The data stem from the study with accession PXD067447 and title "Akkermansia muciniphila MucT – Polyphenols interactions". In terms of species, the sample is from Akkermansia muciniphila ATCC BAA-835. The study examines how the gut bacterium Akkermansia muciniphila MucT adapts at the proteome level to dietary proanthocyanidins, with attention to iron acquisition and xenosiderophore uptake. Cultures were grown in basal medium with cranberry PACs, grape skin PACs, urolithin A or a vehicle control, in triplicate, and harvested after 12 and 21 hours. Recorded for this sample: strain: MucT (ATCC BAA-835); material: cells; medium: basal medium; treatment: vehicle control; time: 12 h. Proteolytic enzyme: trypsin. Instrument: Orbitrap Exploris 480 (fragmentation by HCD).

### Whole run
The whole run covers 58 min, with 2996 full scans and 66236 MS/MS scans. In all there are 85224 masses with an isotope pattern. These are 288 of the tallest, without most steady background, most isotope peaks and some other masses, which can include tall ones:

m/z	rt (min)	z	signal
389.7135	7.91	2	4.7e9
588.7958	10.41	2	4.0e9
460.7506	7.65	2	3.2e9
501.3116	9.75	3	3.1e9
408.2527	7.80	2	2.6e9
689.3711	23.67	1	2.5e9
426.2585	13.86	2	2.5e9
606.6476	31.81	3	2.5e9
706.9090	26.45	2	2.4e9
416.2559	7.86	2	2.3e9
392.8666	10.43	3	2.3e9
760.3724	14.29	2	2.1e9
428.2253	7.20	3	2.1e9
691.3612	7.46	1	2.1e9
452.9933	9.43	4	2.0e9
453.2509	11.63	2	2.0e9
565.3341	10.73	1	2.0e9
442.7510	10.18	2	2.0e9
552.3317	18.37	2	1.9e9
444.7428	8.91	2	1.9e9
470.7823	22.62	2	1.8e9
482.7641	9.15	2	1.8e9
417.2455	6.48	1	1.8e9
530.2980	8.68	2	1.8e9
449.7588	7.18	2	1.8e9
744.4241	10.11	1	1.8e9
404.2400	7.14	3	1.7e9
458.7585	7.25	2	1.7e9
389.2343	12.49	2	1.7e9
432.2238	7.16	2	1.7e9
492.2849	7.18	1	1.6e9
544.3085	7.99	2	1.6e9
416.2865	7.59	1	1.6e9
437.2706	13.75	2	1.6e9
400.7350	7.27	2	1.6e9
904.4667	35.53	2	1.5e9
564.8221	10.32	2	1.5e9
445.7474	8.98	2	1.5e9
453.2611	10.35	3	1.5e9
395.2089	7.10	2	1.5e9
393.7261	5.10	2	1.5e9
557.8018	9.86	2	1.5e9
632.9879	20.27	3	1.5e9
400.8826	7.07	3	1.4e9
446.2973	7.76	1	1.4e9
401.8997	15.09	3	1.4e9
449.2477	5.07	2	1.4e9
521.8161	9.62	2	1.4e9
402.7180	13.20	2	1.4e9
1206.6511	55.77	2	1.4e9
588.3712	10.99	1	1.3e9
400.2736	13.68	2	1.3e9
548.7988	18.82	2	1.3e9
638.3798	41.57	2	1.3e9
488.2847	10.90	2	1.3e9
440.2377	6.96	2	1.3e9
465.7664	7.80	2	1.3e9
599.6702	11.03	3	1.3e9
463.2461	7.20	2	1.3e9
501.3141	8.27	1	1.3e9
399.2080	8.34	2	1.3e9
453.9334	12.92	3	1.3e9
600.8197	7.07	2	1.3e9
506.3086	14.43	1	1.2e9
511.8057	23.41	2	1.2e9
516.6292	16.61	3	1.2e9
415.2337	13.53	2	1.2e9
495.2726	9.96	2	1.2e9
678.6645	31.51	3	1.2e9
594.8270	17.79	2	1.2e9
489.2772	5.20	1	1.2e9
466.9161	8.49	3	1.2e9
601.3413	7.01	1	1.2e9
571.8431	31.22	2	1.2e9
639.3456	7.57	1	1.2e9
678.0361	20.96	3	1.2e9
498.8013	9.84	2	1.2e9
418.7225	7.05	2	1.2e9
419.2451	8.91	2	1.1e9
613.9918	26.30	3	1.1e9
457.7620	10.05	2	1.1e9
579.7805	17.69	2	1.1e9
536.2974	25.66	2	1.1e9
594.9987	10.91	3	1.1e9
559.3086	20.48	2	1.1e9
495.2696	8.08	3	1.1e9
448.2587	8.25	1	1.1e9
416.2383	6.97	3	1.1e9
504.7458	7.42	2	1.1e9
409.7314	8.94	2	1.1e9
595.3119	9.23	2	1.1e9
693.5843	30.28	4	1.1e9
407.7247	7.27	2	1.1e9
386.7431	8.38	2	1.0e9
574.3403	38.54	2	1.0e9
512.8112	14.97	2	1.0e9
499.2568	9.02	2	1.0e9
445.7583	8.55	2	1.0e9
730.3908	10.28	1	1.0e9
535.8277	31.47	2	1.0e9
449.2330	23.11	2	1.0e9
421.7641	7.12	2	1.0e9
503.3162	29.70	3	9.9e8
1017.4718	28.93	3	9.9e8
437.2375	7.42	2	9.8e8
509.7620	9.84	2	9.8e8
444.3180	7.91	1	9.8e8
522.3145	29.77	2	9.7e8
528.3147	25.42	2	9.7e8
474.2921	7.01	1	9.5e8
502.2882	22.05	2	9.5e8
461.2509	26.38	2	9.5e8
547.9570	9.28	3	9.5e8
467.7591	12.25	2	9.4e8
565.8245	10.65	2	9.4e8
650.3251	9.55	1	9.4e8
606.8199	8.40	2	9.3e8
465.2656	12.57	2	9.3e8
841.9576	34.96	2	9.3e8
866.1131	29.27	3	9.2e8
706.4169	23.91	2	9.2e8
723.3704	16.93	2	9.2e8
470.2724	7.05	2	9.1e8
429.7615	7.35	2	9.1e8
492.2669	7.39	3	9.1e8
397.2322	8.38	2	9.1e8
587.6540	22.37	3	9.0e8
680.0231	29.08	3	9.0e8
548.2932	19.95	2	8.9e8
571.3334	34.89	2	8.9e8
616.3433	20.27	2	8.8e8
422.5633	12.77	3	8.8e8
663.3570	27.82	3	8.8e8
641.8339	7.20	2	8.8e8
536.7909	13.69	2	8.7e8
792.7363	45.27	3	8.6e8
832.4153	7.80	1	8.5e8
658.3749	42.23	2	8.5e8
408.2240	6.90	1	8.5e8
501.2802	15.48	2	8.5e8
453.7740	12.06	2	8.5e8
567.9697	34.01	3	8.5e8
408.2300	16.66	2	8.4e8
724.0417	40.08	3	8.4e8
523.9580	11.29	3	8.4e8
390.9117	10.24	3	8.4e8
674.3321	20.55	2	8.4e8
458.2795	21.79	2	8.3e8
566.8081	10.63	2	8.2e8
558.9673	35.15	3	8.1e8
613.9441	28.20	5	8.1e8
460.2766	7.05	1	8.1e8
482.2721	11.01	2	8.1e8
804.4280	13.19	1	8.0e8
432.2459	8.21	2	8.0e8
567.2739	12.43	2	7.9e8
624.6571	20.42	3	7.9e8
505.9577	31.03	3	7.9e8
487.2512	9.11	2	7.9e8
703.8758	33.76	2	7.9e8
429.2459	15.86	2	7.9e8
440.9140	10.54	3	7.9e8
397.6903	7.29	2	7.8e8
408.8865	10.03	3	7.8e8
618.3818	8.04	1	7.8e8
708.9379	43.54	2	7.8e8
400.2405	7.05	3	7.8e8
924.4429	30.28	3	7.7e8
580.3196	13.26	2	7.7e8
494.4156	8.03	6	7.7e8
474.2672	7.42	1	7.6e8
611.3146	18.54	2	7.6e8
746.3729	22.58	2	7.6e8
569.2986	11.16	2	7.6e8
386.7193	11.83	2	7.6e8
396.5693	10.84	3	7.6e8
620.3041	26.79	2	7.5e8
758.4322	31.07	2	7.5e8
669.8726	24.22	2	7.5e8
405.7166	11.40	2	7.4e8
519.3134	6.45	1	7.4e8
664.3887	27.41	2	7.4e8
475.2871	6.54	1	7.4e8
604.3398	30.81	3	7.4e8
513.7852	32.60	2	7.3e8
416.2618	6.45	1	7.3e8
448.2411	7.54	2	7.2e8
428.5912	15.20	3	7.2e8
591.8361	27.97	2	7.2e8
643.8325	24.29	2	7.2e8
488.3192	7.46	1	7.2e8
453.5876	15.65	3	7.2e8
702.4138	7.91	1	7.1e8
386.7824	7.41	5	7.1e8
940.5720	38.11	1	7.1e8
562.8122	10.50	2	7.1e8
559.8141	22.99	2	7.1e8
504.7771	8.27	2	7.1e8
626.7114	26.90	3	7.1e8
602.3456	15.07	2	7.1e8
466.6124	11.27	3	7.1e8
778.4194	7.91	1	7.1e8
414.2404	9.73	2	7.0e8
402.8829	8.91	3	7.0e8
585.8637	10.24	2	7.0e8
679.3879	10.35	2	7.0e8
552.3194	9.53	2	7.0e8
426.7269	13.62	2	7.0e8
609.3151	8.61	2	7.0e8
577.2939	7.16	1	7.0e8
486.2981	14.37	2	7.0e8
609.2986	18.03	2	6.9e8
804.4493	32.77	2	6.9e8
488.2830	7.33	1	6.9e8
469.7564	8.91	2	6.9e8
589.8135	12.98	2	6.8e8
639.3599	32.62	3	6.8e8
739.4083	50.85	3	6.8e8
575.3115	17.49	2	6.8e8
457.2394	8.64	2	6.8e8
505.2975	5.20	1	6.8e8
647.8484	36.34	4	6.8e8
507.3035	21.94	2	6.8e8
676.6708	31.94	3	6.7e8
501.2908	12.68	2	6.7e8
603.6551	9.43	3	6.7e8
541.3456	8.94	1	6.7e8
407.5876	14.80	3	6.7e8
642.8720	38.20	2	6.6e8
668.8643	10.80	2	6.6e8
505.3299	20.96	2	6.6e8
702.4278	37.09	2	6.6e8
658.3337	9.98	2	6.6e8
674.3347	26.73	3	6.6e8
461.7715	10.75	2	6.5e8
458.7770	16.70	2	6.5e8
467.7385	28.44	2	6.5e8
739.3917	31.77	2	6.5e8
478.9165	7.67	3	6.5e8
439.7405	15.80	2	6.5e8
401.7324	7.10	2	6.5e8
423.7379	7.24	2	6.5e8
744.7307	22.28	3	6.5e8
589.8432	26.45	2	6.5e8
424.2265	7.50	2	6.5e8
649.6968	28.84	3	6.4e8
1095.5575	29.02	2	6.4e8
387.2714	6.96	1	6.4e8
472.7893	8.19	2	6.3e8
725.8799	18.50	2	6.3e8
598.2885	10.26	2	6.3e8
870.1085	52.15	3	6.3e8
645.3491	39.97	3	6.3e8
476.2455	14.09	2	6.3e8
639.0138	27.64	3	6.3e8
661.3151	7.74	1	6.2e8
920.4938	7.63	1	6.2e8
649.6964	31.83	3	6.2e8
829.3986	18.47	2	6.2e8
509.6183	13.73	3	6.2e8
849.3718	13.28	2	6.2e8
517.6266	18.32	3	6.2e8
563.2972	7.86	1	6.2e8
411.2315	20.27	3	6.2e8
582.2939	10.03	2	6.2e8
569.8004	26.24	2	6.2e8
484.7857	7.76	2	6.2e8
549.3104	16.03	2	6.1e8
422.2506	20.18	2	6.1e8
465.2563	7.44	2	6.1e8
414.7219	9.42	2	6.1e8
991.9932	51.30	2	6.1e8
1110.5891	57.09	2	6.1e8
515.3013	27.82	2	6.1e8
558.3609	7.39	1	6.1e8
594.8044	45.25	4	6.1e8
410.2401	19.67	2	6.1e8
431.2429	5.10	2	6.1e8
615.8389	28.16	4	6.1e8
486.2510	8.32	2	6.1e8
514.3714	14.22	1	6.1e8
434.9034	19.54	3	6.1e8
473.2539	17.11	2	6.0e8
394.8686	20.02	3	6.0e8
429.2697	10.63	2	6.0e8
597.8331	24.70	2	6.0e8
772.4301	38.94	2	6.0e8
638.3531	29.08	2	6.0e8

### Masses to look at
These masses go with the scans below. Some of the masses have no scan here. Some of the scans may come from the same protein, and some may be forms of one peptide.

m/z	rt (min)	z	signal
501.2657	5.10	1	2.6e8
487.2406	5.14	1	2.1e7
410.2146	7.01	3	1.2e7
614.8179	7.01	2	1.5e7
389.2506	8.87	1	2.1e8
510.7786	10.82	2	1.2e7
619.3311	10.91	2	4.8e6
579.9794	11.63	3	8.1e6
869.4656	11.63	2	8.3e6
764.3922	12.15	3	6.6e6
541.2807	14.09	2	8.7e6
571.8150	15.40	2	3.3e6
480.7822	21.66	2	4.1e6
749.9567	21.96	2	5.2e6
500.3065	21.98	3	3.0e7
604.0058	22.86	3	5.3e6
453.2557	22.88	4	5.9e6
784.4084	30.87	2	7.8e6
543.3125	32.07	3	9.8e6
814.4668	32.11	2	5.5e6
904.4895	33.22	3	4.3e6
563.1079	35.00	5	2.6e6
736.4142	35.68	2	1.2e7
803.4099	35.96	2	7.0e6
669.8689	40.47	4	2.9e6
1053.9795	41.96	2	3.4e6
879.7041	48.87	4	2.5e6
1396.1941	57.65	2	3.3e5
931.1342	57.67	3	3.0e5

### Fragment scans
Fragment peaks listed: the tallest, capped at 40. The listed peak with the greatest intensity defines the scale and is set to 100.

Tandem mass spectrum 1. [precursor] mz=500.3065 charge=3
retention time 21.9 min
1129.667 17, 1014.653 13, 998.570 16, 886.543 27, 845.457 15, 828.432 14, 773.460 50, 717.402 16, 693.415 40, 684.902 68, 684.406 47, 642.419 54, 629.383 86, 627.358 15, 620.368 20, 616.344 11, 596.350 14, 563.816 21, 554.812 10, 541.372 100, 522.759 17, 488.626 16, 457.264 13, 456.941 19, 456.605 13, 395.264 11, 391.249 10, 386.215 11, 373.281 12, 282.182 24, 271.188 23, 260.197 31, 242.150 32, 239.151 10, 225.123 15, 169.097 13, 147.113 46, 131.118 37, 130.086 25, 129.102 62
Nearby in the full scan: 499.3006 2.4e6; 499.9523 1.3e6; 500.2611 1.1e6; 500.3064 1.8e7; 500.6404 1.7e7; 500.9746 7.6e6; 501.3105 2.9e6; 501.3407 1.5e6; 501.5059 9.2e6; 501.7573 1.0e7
Peak identities: 147.113 y1, 260.197 y2, 373.281 y3, 541.372 y5, 271.188 y5^2, 642.419 y6, 773.460 y7, 886.543 y8, 1129.667 y10, 629.383 y11^2, 693.415 y12^2, 242.150 b2, 563.816 b10^2, 129.102 y1-H2O, 130.086 y1-NH3, 684.406 y12-H2O^2, 684.902 y12-NH3^2, 225.123 b2-NH3, 554.812 b10-H2O^2, 169.097 internal-PA, 282.182 internal-PAL, 395.264 internal-PALL
Leading candidate: IQKDKLMTPALLK
Reliability: confident
From: Uncharacterized protein (Amuc_1213, B2URF3)

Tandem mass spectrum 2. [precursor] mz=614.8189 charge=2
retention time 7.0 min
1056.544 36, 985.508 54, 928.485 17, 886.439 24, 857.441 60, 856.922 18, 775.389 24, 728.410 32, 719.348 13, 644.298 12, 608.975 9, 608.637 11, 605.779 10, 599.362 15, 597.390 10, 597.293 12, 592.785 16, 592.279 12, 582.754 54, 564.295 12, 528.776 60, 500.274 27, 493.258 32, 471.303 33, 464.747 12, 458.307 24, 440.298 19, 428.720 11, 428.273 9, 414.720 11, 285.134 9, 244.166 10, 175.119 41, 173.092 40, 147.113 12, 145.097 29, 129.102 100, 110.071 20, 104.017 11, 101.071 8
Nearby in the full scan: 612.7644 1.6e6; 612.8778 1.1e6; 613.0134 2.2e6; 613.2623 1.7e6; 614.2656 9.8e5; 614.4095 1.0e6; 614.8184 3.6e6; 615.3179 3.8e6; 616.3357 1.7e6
Peak identities: 175.119 y1, 471.303 y4, 599.362 y5, 728.410 y6, 857.441 y7, 928.485 y8, 464.747 y8^2, 985.508 y9, 493.258 y9^2, 1056.544 y10, 528.776 y10^2, 564.295 y11^2, 173.092 b2, 145.097 a2, 101.071 Imm-Q
Leading candidate: TAAGAEEQPAKR
Reliability: confident
From: Uncharacterized protein (Amuc_1945, B2UNP2)

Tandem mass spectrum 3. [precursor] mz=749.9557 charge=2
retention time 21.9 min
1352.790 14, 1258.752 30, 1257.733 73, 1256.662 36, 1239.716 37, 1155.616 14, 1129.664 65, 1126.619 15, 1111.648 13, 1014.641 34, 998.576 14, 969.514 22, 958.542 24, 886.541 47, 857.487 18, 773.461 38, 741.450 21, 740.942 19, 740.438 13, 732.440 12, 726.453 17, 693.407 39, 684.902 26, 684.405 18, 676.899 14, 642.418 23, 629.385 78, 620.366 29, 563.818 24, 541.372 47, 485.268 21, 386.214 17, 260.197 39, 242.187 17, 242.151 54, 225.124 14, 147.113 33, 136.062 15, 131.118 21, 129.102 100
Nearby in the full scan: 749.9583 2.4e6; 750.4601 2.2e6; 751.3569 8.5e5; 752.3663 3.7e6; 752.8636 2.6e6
Same neutral mass as scan 1, at another charge and at about the same time. Shared peaks include that scan's y2, y5, y6, y7, y8, y10, y11^2 and y12^2.
Peak identities: 147.113 y1, 260.197 y2, 541.372 y5, 642.418 y6, 773.461 y7, 886.541 y8, 1014.641 y9, 1129.664 y10, 629.385 y11^2, 693.407 y12^2, 242.151 b2, 485.268 b4, 726.453 b6, 857.487 b7, 958.542 b8, 1126.619 b10, 563.818 b10^2, 1239.716 b11, 620.366 b11^2, 1352.790 b12, 676.899 b12^2, 129.102 y1-H2O, 1111.648 y10-H2O, 684.405 y12-H2O^2, 684.902 y12-NH3^2, 225.124 b2-NH3, 740.942 p-H2O^2, 741.450 p-NH3^2
Leading candidate: IQKDKLMTPALLK
Reliability: confident
From: Uncharacterized protein (Amuc_1213, B2URF3)
Probably mixed in: LKTSVNDLQLPNR (2+), giving 242.187 b2, 386.214 y3, 740.438 y6, 969.514 y8, 1155.616 y10, 1256.662 y11

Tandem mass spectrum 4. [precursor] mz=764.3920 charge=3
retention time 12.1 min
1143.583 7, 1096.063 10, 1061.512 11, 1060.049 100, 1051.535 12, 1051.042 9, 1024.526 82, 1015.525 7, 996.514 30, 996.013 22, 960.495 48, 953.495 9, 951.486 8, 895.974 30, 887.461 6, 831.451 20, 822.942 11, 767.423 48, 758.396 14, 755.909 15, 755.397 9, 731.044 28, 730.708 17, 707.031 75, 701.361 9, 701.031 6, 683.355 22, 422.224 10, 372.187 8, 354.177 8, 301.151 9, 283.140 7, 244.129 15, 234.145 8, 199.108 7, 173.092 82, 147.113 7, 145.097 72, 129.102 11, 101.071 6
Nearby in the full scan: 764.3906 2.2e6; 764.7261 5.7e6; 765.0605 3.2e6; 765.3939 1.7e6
Compared with scan 2, this peptide measures about 1062.53 Da heavier. Recurring here: scan 2's b2. Shifted by that mass, divided by the ion's charge: scan 2's y8^2 to 996.013 (y18^2 here), y9^2 to 1024.526 (y19^2 here), y10^2 to 1060.049 (y20^2 here).
Peak identities: 147.113 y1, 234.145 y2, 422.224 y4, 953.495 y9, 767.423 y14^2, 831.451 y15^2, 895.974 y16^2, 960.495 y17^2, 996.013 y18^2, 1024.526 y19^2, 683.355 y19^3, 1060.049 y20^2, 707.031 y20^3, 730.708 y21^3, 173.092 b2, 244.129 b3, 301.151 b4, 372.187 b5, 129.102 y1-H2O, 822.942 y15-NH3^2, 887.461 y16-NH3^2, 951.486 y17-H2O^2, 1015.525 y19-H2O^2, 1051.042 y20-H2O^2, 1051.535 y20-NH3^2, 283.140 b4-H2O, 354.177 b5-H2O, 145.097 a2, 758.396 p-H2O^3, 101.071 Imm-Q, 731.044 y21^3 13C, 996.514 y18^2 13C
Leading candidate: TAAGAEEQPAKRQPFTSVSTSK
Reliability: confident
From: Uncharacterized protein (Amuc_1945, B2UNP2)

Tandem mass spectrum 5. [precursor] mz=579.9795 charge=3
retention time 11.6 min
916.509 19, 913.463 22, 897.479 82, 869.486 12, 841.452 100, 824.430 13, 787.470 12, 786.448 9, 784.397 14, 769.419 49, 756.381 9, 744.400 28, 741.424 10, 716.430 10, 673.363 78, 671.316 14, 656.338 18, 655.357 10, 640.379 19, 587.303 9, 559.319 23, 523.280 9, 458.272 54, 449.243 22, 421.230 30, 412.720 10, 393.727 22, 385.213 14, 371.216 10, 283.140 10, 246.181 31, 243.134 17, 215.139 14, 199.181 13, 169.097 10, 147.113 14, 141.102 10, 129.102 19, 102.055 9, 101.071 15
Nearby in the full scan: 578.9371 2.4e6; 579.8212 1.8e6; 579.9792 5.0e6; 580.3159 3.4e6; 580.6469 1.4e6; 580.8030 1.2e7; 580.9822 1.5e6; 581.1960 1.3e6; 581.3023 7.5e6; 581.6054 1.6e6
Peak identities: 458.272 y4, 559.319 y5, 673.363 y6, 744.400 y7, 841.452 y8, 421.230 y8^2, 756.381 y13^2, 640.379 b5, 769.419 b6, 385.213 b6^2, 897.479 b7, 449.243 b7^2, 655.357 y6-H2O, 656.338 y6-NH3, 824.430 y8-NH3, 412.720 y8-NH3^2, 199.181 a2, 741.424 a6, 869.486 a7, 141.102 internal-PA-CO, 169.097 internal-PA, 283.140 internal-PAN, 101.071 Imm-Q, 102.055 Imm-E
Leading candidate: ILREQEQPANTPVSR
Reliability: confident
From: Uncharacterized protein (Amuc_1945, B2UNP2)
Probably mixed in: LEEAGAKVDVK (2+), giving 147.113 y1, 243.134 b2, 246.181 y2, 716.430 y7, 787.470 y8, 913.463 b9, 916.509 y9

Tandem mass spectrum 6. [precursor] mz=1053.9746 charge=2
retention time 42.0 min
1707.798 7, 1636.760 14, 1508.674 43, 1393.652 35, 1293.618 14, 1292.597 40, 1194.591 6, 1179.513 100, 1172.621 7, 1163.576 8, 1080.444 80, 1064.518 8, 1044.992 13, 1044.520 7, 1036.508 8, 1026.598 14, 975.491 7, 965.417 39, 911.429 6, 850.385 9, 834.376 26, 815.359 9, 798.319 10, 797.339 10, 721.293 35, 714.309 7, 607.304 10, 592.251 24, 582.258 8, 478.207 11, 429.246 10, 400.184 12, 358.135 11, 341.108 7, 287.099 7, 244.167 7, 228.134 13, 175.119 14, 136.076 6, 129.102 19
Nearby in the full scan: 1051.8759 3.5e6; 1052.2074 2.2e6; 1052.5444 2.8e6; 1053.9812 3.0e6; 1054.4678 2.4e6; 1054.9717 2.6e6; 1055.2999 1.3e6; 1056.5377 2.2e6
Peak identities: 175.119 y1, 478.207 y3, 592.251 y4, 721.293 y5, 834.376 y6, 965.417 y7, 1080.444 y8, 1179.513 y9, 1292.597 y10, 1393.652 y11, 1508.674 y12, 228.134 b2, 400.184 b4, 714.309 b7, 815.359 b8, 582.258 b6-NH3, 797.339 b8-H2O, 798.319 b8-NH3, 287.099 internal-NGD, 358.135 internal-NGDA
Leading candidate: LNGDAQDTIVDMLENC[Propionamide]ER
Reliability: leaning
From: Uncharacterized protein (Amuc_1213, B2URF3), if the peptide is right

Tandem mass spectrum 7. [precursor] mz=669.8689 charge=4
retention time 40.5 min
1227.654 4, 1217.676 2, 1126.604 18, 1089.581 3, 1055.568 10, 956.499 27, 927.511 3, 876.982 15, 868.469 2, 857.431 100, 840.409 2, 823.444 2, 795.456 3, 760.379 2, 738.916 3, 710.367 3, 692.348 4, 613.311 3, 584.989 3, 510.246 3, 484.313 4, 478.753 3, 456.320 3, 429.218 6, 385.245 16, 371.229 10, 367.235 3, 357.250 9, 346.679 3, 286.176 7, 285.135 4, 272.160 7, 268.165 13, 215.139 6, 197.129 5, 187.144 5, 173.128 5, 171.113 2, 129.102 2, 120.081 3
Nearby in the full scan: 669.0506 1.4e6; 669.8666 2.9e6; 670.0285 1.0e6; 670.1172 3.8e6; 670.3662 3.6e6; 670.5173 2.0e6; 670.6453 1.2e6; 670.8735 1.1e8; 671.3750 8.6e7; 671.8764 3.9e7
Peak identities: 1089.581 y8, 1217.676 y9, 876.982 y14^2, 584.989 y14^3, 927.511 y15^2, 285.135 b2, 510.246 b4, 710.367 b6, 823.444 b7, 868.469 y14-NH3^2, 692.348 b6-H2O, 346.679 b6-H2O^2, 795.456 a7, 120.081 Imm-F
Leading candidate: HFPQLSLTPTSLHKWWTLQLSR
Reliability: fairly confident
From: Uncharacterized protein (Amuc_1945, B2UNP2)

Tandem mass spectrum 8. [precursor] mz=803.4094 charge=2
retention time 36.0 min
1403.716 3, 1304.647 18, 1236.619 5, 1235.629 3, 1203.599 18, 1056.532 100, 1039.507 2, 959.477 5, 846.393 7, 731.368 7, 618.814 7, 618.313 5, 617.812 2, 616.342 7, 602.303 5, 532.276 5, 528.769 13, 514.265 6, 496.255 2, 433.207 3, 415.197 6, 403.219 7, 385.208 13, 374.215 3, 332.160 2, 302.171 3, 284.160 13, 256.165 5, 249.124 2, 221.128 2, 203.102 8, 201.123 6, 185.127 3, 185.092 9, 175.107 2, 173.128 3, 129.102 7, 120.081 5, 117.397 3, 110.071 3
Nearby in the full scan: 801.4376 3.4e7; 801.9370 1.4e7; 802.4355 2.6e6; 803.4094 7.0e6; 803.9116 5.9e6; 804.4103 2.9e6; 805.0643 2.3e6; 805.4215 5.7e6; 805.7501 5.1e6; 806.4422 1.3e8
Peak identities: 374.215 y3, 616.342 y5, 731.368 y6, 846.393 y7, 959.477 y8, 1056.532 y9, 528.769 y9^2, 1203.599 y10, 602.303 y10^2, 1304.647 y11, 1403.716 y12, 203.102 b2, 302.171 b3, 403.219 b4, 1039.507 y9-NH3, 185.092 b2-H2O, 284.160 b3-H2O, 385.208 b4-H2O, 532.276 b5-H2O, 175.107 a2, 173.128 internal-TV-CO, 201.123 internal-TV, 221.128 internal-TF-CO, 249.124 internal-TF, 120.081 Imm-F
Leading candidate: TTVTFPLDDLEQAR
Reliability: confident
From: Uncharacterized protein (Amuc_1945, B2UNP2)

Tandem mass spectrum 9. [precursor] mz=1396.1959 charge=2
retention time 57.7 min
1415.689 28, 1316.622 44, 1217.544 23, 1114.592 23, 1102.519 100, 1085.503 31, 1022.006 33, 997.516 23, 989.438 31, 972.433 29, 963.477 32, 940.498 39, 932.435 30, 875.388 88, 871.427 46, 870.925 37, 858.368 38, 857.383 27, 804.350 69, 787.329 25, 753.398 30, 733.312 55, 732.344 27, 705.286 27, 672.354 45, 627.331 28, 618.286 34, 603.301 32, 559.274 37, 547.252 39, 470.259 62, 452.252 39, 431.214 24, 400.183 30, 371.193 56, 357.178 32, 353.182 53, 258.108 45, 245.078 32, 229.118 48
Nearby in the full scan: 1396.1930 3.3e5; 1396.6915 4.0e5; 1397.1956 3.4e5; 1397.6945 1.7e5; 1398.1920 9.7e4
Peak identities: 603.301 y5, 732.344 y6, 400.183 b4, 547.252 b5, 618.286 b6, 733.312 b7, 804.350 b8, 875.388 b9, 989.438 b10, 1102.519 b11, 1217.544 b12, 1316.622 b13, 1415.689 b14, 245.078 y2-H2O, 787.329 b8-NH3, 857.383 b9-H2O, 858.368 b9-NH3, 1085.503 b11-NH3, 229.118 internal-ID, 258.108 internal-EQ, 353.182 internal-EQI-H2O, 357.178 internal-VEQ, 371.193 internal-EQI, 431.214 internal-TTVE, 470.259 internal-VEQI
Leading candidate: AVNDFADAANIDVVETITTVEQIVED
Reliability: fairly confident
From: Uncharacterized protein (Amuc_1213, B2URF3)

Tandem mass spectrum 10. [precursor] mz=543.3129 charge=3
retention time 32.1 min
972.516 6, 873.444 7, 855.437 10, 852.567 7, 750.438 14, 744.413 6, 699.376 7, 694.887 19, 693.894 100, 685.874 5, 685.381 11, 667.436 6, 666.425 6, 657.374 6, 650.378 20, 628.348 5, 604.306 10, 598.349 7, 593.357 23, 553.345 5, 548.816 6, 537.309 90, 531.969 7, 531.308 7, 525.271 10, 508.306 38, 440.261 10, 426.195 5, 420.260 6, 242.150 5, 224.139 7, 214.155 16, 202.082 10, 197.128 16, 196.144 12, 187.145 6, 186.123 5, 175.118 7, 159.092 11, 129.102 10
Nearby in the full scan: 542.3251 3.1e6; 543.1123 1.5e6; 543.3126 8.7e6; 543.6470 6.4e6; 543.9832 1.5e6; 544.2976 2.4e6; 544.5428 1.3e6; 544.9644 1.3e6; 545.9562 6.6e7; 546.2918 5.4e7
Peak identities: 175.118 y1, 508.306 y9^2, 593.357 y11^2, 650.378 y12^2, 693.894 y13^2, 750.438 y14^2, 242.150 b2, 628.348 y5-NH3, 685.381 y13-NH3^2, 224.139 b2-H2O, 426.195 b4-NH3, 525.271 b5-NH3, 214.155 a2, 537.309 p-H2O^3, 202.082 internal-SN
Leading candidate: QLSNVAGSLLNLSRR
Reliability: fairly confident
From: Uncharacterized protein (Amuc_1945, B2UNP2)

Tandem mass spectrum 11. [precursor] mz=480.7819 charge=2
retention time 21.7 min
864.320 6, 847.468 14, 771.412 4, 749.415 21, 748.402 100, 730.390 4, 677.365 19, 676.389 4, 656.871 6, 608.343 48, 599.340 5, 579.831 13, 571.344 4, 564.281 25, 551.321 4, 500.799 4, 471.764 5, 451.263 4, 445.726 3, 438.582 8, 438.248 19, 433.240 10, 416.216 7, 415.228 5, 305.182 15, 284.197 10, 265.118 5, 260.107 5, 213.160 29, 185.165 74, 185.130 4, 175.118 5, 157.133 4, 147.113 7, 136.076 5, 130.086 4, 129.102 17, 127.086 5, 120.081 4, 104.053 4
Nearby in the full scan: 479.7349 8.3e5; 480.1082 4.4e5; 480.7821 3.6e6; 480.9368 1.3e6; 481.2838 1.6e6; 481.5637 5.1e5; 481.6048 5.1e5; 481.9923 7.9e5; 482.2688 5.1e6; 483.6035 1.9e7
Peak identities: 147.113 y1, 305.182 y3, 433.240 y4, 564.281 y5, 677.365 y6, 748.402 y7, 847.468 y8, 213.160 b2, 284.197 b3, 129.102 y1-H2O, 130.086 y1-NH3, 415.228 y4-H2O, 416.216 y4-NH3, 730.390 y7-H2O, 185.165 a2, 157.133 internal-AL-CO, 185.130 internal-AL, 260.107 internal-MQ, 104.053 Imm-M
Leading candidate: LVALMQTGK
Reliability: confident
From: Uncharacterized protein (Amuc_1945, B2UNP2)

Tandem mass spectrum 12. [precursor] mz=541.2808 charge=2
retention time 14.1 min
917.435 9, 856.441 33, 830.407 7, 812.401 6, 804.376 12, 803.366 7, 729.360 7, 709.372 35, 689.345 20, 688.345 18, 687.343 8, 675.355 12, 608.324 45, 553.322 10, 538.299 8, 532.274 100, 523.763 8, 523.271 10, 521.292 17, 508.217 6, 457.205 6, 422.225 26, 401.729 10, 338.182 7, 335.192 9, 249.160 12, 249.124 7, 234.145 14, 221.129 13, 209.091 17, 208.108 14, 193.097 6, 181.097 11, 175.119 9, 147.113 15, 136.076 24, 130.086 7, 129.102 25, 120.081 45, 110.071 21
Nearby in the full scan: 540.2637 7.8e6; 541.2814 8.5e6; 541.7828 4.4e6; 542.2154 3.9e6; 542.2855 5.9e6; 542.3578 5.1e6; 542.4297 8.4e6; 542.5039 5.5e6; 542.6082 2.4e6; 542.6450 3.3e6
Against scan 4, this peptide measures about 1209.61 Da lighter. The peaks in common include that scan's y1, y2 and y4.
Peak identities: 147.113 y1, 234.145 y2, 335.192 y3, 422.225 y4, 521.292 y5, 608.324 y6, 709.372 y7, 856.441 y8, 129.102 y1-H2O, 130.086 y1-NH3, 208.108 b2-H2O, 209.091 b2-NH3, 457.205 b4-NH3, 729.360 b7-H2O, 830.407 b8-H2O, 917.435 b9-H2O, 532.274 p-H2O^2, 221.129 internal-FT-CO, 249.124 internal-FT, 120.081 Imm-F
Leading candidate: QPFTSVSTSK
Reliability: confident
From: Uncharacterized protein (Amuc_1945, B2UNP2)

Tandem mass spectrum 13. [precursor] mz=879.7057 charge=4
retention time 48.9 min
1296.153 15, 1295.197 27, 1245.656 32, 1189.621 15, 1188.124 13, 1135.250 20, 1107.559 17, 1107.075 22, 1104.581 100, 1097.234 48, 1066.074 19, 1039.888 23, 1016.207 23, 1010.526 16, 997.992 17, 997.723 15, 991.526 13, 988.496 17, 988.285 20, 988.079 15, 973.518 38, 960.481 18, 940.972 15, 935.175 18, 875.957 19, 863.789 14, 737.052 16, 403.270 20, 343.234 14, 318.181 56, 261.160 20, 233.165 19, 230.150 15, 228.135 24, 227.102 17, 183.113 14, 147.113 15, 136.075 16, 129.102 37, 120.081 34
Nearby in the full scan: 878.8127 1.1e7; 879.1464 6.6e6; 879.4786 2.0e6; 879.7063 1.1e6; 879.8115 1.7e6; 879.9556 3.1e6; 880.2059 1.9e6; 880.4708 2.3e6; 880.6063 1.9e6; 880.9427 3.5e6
Peak identities: 147.113 y1, 228.135 b2, 129.102 y1-H2O
Leading candidate: LNGDAQDTIVDMLENCERIQKDKLMTPALLK
Reliability: tentative
From: Uncharacterized protein (Amuc_1213, B2URF3), if the peptide is right

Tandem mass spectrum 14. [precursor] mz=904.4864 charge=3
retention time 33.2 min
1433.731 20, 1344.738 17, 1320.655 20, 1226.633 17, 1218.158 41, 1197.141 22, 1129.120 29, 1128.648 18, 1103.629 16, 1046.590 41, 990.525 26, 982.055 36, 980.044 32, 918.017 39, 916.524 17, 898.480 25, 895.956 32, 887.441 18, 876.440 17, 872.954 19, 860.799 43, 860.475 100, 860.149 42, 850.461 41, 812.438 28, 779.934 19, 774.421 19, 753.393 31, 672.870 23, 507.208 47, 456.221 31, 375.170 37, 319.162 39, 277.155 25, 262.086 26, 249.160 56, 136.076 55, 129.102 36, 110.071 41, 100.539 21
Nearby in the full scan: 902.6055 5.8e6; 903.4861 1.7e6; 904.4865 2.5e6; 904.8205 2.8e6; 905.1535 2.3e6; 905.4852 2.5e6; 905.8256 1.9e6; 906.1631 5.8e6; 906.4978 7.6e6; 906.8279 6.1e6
Peak identities: 319.162 y3, 456.221 y4, 753.393 y7, 1344.738 y13, 672.870 y13^2, 779.934 y15^2, 918.017 y17^2, 982.055 y18^2, 1046.590 y19^2, 1218.158 y22^2, 812.438 y22^3, 277.155 b2, 507.208 b4, 990.525 b8, 980.044 b17^2, 1197.141 b21^2, 872.954 b15-H2O^2, 249.160 a2, 898.480 p-H2O^3, 110.071 Imm-H, 136.076 Imm-Y
Leading candidate: YLDDIEKLYTLPARAPVPSLHGKD
Reliability: fairly confident
From: Uncharacterized protein (Amuc_1945, B2UNP2)

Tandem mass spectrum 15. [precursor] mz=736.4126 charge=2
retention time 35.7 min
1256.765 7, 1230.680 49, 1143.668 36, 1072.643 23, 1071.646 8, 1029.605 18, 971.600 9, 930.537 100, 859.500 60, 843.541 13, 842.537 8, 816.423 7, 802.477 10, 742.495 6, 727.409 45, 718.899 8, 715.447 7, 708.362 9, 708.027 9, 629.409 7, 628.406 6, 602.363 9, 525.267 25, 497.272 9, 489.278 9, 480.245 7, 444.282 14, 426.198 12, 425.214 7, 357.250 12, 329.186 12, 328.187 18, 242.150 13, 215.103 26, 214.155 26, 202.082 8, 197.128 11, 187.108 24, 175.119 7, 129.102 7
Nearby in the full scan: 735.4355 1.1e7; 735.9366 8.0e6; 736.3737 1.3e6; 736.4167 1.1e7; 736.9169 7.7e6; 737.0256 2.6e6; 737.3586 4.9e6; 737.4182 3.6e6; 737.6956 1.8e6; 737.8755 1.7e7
Peak identities: 175.119 y1, 489.278 y4, 602.363 y5, 715.447 y6, 802.477 y7, 859.500 y8, 930.537 y9, 1029.605 y10, 1230.680 y12, 242.150 b2, 329.186 b3, 425.214 b4-H2O, 426.198 b4-NH3, 525.267 b5-NH3, 214.155 a2, 727.409 p-H2O^2, 202.082 internal-SN
Leading candidate: QLSNVAGSLLNLSR
Reliability: confident
From: Uncharacterized protein (Amuc_1945, B2UNP2)
Probably mixed in: DVLATQTLALSPLK (2+), giving 215.103 b2, 328.187 b3, 357.250 y3, 444.282 y4, 628.406 y6, 842.537 y8, 1071.646 y10

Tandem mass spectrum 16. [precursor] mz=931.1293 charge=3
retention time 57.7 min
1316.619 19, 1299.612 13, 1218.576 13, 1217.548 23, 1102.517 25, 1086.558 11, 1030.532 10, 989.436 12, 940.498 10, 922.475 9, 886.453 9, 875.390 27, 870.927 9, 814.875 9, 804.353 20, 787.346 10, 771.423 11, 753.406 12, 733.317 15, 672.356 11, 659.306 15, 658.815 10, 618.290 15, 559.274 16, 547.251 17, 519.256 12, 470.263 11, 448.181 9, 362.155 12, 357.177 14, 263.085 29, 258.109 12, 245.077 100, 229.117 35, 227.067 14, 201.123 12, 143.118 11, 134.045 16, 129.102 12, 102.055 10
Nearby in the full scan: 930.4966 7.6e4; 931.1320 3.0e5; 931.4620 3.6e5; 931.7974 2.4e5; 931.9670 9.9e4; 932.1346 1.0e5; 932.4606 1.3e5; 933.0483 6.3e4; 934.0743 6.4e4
Same neutral mass as scan 9, in a different charge state and at about the same time. Recurring here: scan 9's b6, b7, b8, b9, b10, b11, b12 and b13.
Peak identities: 134.045 y1, 263.085 y2, 362.155 y3, 547.251 b5, 618.290 b6, 733.317 b7, 804.353 b8, 875.390 b9, 989.436 b10, 1102.517 b11, 1217.548 b12, 1316.619 b13, 245.077 y2-H2O, 143.118 a2, 519.256 a5, 201.123 internal-TV, 229.117 internal-ID, 258.109 internal-EQ, 357.177 internal-VEQ, 448.181 internal-NDFA, 470.263 internal-VEQI, 102.055 Imm-E
Leading candidate: AVNDFADAANIDVVETITTVEQIVED
Reliability: fairly confident
From: Uncharacterized protein (Amuc_1213, B2URF3)

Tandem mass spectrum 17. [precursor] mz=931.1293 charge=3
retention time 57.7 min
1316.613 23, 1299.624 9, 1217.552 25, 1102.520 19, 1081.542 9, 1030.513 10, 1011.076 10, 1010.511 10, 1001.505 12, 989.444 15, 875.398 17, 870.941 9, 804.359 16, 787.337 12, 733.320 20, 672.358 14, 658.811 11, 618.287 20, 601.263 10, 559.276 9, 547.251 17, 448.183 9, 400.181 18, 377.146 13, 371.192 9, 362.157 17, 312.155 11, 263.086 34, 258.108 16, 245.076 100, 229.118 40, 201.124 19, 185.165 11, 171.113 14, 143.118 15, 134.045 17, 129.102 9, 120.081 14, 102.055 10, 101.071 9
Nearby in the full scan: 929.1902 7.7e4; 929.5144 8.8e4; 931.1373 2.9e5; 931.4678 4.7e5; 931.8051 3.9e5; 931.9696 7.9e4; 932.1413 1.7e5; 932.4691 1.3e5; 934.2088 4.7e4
The same precursor as scan 16 and at about the same time. The peaks in common include that scan's b9, b10, b11, b12, b13, y1, y2 and y3.
Peak identities: 134.045 y1, 263.086 y2, 362.157 y3, 171.113 b2, 400.181 b4, 547.251 b5, 618.287 b6, 733.320 b7, 804.359 b8, 875.398 b9, 989.444 b10, 1102.520 b11, 1217.552 b12, 1316.613 b13, 245.076 y2-H2O, 601.263 b6-NH3, 787.337 b8-NH3, 143.118 a2, 201.124 internal-TV, 229.118 internal-ID, 258.108 internal-EQ, 371.192 internal-EQI, 377.146 internal-NDF, 448.183 internal-NDFA, 101.071 Imm-Q, 102.055 Imm-E, 120.081 Imm-F
Leading candidate: AVNDFADAANIDVVETITTVEQIVED
Reliability: fairly confident
From: Uncharacterized protein (Amuc_1213, B2URF3)

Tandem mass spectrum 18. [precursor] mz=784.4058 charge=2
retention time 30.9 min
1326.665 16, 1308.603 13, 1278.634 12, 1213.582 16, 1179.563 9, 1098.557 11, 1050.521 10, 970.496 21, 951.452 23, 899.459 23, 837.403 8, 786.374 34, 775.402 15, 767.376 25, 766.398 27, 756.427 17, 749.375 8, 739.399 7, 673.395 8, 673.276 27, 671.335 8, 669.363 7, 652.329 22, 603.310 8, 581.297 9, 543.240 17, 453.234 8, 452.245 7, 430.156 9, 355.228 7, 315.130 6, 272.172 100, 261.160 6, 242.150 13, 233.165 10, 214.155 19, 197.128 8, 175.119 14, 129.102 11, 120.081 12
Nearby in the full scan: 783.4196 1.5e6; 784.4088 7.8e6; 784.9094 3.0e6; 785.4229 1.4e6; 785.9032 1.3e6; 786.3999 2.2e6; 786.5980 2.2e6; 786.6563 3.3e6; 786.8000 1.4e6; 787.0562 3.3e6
Peak identities: 175.119 y1, 272.172 y2, 786.374 y7, 899.459 y8, 970.496 y9, 1098.557 y10, 1213.582 y11, 1326.665 y12, 242.150 b2, 669.363 b6, 453.234 b4-NH3, 581.297 b5-NH3, 652.329 b6-NH3, 1278.634 b12-H2O, 214.155 a2, 775.402 p-H2O^2, 315.130 internal-DQA
Leading candidate: QLLDQAILGNDDPR
Reliability: confident
From: Uncharacterized protein (Amuc_1945, B2UNP2)

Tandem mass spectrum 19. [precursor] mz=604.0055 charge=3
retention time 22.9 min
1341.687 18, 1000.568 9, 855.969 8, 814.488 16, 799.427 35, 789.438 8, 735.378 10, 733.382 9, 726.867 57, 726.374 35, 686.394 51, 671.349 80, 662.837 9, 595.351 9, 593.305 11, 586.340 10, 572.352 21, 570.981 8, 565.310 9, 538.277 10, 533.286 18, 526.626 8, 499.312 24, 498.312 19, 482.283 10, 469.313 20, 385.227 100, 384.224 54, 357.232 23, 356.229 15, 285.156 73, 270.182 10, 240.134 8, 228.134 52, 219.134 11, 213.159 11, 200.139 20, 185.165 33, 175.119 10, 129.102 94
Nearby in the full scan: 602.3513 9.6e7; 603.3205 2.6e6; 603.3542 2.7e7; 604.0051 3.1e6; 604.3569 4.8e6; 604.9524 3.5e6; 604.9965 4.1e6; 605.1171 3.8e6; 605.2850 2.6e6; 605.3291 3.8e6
Peak identities: 175.119 y1, 572.352 y5, 686.394 y6, 814.488 y7, 1000.568 y8, 565.310 y9^2, 1341.687 y11, 671.349 y11^2, 735.378 y12^2, 799.427 y13^2, 533.286 y13^3, 855.969 y14^2, 570.981 y14^3, 213.159 b2, 469.313 b4, 662.837 y11-NH3^2, 726.374 y12-H2O^2, 726.867 y12-NH3^2, 185.165 a2, 200.139 internal-IN-CO, 228.134 internal-IN, 285.156 internal-NGI
Leading candidate: VLKQPDEWKNGINIR
Reliability: confident
From: Uncharacterized protein (Amuc_1945, B2UNP2)

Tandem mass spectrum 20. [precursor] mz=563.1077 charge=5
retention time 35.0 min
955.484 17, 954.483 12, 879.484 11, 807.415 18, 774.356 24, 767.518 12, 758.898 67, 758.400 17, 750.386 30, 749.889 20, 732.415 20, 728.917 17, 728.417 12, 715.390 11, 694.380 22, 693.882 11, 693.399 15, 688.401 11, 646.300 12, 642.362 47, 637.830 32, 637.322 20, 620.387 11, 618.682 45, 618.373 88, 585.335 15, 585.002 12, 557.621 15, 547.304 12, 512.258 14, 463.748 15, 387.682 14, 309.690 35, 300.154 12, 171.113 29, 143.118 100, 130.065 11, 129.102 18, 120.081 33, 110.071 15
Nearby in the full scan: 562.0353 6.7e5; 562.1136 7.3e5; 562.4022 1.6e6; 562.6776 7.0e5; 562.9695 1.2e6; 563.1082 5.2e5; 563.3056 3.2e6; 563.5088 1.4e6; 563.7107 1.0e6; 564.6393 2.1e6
Peak identities: none
Leading candidate: unassigned
Several fragments fit a peptide of similar m/z: GIELHAWFNPFRAK (3+), giving 171.113 b2, 300.154 b3, 618.373 y5, 732.415 y6, 807.415 b7, 879.484 y7, 954.483 b8

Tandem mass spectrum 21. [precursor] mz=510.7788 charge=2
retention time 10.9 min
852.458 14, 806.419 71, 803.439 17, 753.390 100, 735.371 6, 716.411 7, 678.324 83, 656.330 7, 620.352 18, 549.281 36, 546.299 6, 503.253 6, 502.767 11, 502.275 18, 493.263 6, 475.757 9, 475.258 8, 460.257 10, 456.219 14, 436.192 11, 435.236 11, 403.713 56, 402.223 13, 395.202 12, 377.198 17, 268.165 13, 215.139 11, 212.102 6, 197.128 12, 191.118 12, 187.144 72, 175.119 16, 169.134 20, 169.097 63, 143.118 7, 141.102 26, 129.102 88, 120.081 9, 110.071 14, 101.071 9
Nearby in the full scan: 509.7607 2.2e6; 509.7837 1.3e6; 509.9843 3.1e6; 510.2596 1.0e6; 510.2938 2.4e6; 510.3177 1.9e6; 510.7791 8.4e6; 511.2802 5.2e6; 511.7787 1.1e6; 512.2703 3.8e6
Peak identities: 456.219 y4, 656.330 y6, 753.390 y7, 377.198 y7^2, 852.458 y8, 475.258 y9^2, 169.097 b2, 268.165 b3, 735.371 y7-H2O, 141.102 a2, 395.202 internal-SLHG, 435.236 internal-PSLH, 620.352 internal-PSLHGK, 110.071 Imm-H, 475.757 y9^2 13C
Leading candidate: APVPSLHGKD
Reliability: confident
From: Uncharacterized protein (Amuc_1945, B2UNP2)

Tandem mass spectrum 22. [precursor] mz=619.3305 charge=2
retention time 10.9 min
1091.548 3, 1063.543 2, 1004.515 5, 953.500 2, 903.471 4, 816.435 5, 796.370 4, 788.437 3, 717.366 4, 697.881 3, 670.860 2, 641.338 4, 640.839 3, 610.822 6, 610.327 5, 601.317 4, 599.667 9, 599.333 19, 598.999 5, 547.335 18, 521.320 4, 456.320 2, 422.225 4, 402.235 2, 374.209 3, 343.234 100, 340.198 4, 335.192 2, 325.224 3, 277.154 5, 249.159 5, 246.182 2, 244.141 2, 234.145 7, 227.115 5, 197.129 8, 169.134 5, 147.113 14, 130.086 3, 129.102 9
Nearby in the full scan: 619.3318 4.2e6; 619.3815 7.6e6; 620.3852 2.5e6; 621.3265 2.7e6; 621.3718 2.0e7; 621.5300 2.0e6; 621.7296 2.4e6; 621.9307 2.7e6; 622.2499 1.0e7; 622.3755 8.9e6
Against scan 12, the neutral mass is about 156.10 Da heavier. The peaks in common include that scan's y1, y2, y3 and y4.
Peak identities: 147.113 y1, 234.145 y2, 335.192 y3, 422.225 y4, 953.500 y9, 717.366 b6, 816.435 b7, 903.471 b8, 1004.515 b9, 1091.548 b10, 129.102 y1-H2O, 130.086 y1-NH3, 1063.543 y10-H2O, 788.437 a7, 610.327 p-H2O^2, 610.822 p-NH3^2
Leading candidate: RQPFTSVSTSK
Reliability: confident
From: Uncharacterized protein (Amuc_1945, B2UNP2)

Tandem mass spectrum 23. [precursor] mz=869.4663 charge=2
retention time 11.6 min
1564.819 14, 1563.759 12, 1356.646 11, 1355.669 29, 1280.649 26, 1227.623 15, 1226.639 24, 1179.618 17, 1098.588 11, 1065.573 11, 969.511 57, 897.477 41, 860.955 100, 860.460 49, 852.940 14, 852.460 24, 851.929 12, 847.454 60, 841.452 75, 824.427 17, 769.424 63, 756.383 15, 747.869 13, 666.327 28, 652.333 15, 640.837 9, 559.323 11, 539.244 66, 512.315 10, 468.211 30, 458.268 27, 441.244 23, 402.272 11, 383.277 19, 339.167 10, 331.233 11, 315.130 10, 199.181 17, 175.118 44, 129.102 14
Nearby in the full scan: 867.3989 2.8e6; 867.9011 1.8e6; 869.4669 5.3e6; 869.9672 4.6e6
Same neutral mass as scan 5, in a different charge state and at about the same time. The peaks in common include scan 5's b6, b7, y4, y5, y8 and y13^2.
Peak identities: 175.118 y1, 458.268 y4, 559.323 y5, 841.452 y8, 969.511 y9, 1355.669 y12, 756.383 y13^2, 383.277 b3, 512.315 b4, 769.424 b6, 897.477 b7, 1065.573 b9, 1179.618 b10, 1280.649 b11, 640.837 b11^2, 441.244 y4-NH3, 824.427 y8-NH3, 747.869 y13-NH3^2, 199.181 a2, 860.460 p-H2O^2, 860.955 p-NH3^2
Leading candidate: ILREQEQPANTPVSR
Reliability: confident
From: Uncharacterized protein (Amuc_1945, B2UNP2)

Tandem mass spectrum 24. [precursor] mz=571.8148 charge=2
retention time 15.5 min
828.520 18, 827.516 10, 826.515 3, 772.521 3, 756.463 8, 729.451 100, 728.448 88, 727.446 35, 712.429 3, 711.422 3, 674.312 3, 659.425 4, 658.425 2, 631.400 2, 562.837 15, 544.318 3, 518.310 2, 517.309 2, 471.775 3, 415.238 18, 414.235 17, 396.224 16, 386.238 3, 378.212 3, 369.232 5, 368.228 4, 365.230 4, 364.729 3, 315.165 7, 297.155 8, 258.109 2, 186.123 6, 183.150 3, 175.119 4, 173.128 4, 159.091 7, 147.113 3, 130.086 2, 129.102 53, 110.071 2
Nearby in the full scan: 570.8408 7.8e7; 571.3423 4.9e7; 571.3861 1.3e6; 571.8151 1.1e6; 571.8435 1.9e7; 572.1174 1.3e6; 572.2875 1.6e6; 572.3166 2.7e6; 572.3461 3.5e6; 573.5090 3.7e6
Peak identities: 147.113 y1, 674.312 y5, 129.102 y1-H2O, 130.086 y1-NH3, 159.091 Imm-W
Leading candidate: VLKQPDEWK
Reliability: doubtful
From: Uncharacterized protein (Amuc_1945, B2UNP2), if the peptide is right
Probably mixed in: EGKVPLQTLR (2+), giving 175.119 y1, 315.165 b3, 414.235 b4, 517.309 y4, 727.446 y6, 826.515 y7

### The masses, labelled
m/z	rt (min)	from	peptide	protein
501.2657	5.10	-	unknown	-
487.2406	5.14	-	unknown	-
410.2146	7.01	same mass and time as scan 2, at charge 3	TAAGAEEQPAKR	Uncharacterized protein (B2UNP2)
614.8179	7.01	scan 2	TAAGAEEQPAKR	Uncharacterized protein (B2UNP2)
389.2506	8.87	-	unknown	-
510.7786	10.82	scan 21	APVPSLHGKD	Uncharacterized protein (B2UNP2)
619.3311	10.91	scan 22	RQPFTSVSTSK	Uncharacterized protein (B2UNP2)
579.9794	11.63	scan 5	ILREQEQPANTPVSR	Uncharacterized protein (B2UNP2)
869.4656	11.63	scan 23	ILREQEQPANTPVSR	Uncharacterized protein (B2UNP2)
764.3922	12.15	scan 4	TAAGAEEQPAKRQPFTSVSTSK	Uncharacterized protein (B2UNP2)
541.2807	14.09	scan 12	QPFTSVSTSK	Uncharacterized protein (B2UNP2)
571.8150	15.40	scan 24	VLKQPDEWK (only a guess)	Uncharacterized protein (B2UNP2), if the peptide is right
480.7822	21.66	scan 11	LVALMQTGK	Uncharacterized protein (B2UNP2)
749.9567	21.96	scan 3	IQKDKLMTPALLK	Uncharacterized protein (B2URF3)
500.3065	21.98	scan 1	IQKDKLMTPALLK	Uncharacterized protein (B2URF3)
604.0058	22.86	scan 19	VLKQPDEWKNGINIR	Uncharacterized protein (B2UNP2)
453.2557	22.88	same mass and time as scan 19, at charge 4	VLKQPDEWKNGINIR	Uncharacterized protein (B2UNP2)
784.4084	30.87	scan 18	QLLDQAILGNDDPR	Uncharacterized protein (B2UNP2)
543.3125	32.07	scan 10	QLSNVAGSLLNLSRR	Uncharacterized protein (B2UNP2)
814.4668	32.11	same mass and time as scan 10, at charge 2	QLSNVAGSLLNLSRR	Uncharacterized protein (B2UNP2)
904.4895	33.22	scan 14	YLDDIEKLYTLPARAPVPSLHGKD	Uncharacterized protein (B2UNP2)
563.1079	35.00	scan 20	unknown	-
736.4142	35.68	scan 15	QLSNVAGSLLNLSR	Uncharacterized protein (B2UNP2)
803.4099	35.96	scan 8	TTVTFPLDDLEQAR	Uncharacterized protein (B2UNP2)
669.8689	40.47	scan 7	HFPQLSLTPTSLHKWWTLQLSR	Uncharacterized protein (B2UNP2)
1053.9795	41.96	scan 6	LNGDAQDTIVDMLENC[Propionamide]ER (uncertain)	Uncharacterized protein (B2URF3), if the peptide is right
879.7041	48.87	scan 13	LNGDAQDTIVDMLENCERIQKDKLMTPALLK (uncertain)	Uncharacterized protein (B2URF3), if the peptide is right
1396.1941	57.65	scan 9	AVNDFADAANIDVVETITTVEQIVED	Uncharacterized protein (B2URF3)
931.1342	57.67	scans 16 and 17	AVNDFADAANIDVVETITTVEQIVED	Uncharacterized protein (B2URF3)

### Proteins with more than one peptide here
- Scans 1, 3, 9, 16 and 17: 2 peptides of Uncharacterized protein (Amuc_1213, B2URF3). These scans cover residues 109-147 of its 147 residues. Scans 6 and 13 may belong here too.
- Scans 2, 4, 5, 7, 8, 10, 11, 12, 14, 15, 18, 19, 21, 22 and 23: 14 peptides of Uncharacterized protein (Amuc_1945, B2UNP2). These scans cover residues 79-100, 129-143, 293-306, 312-333, 367-380, 388-402, 417-425 and 480-518 of its 518 residues. Scan 24 may belong here too.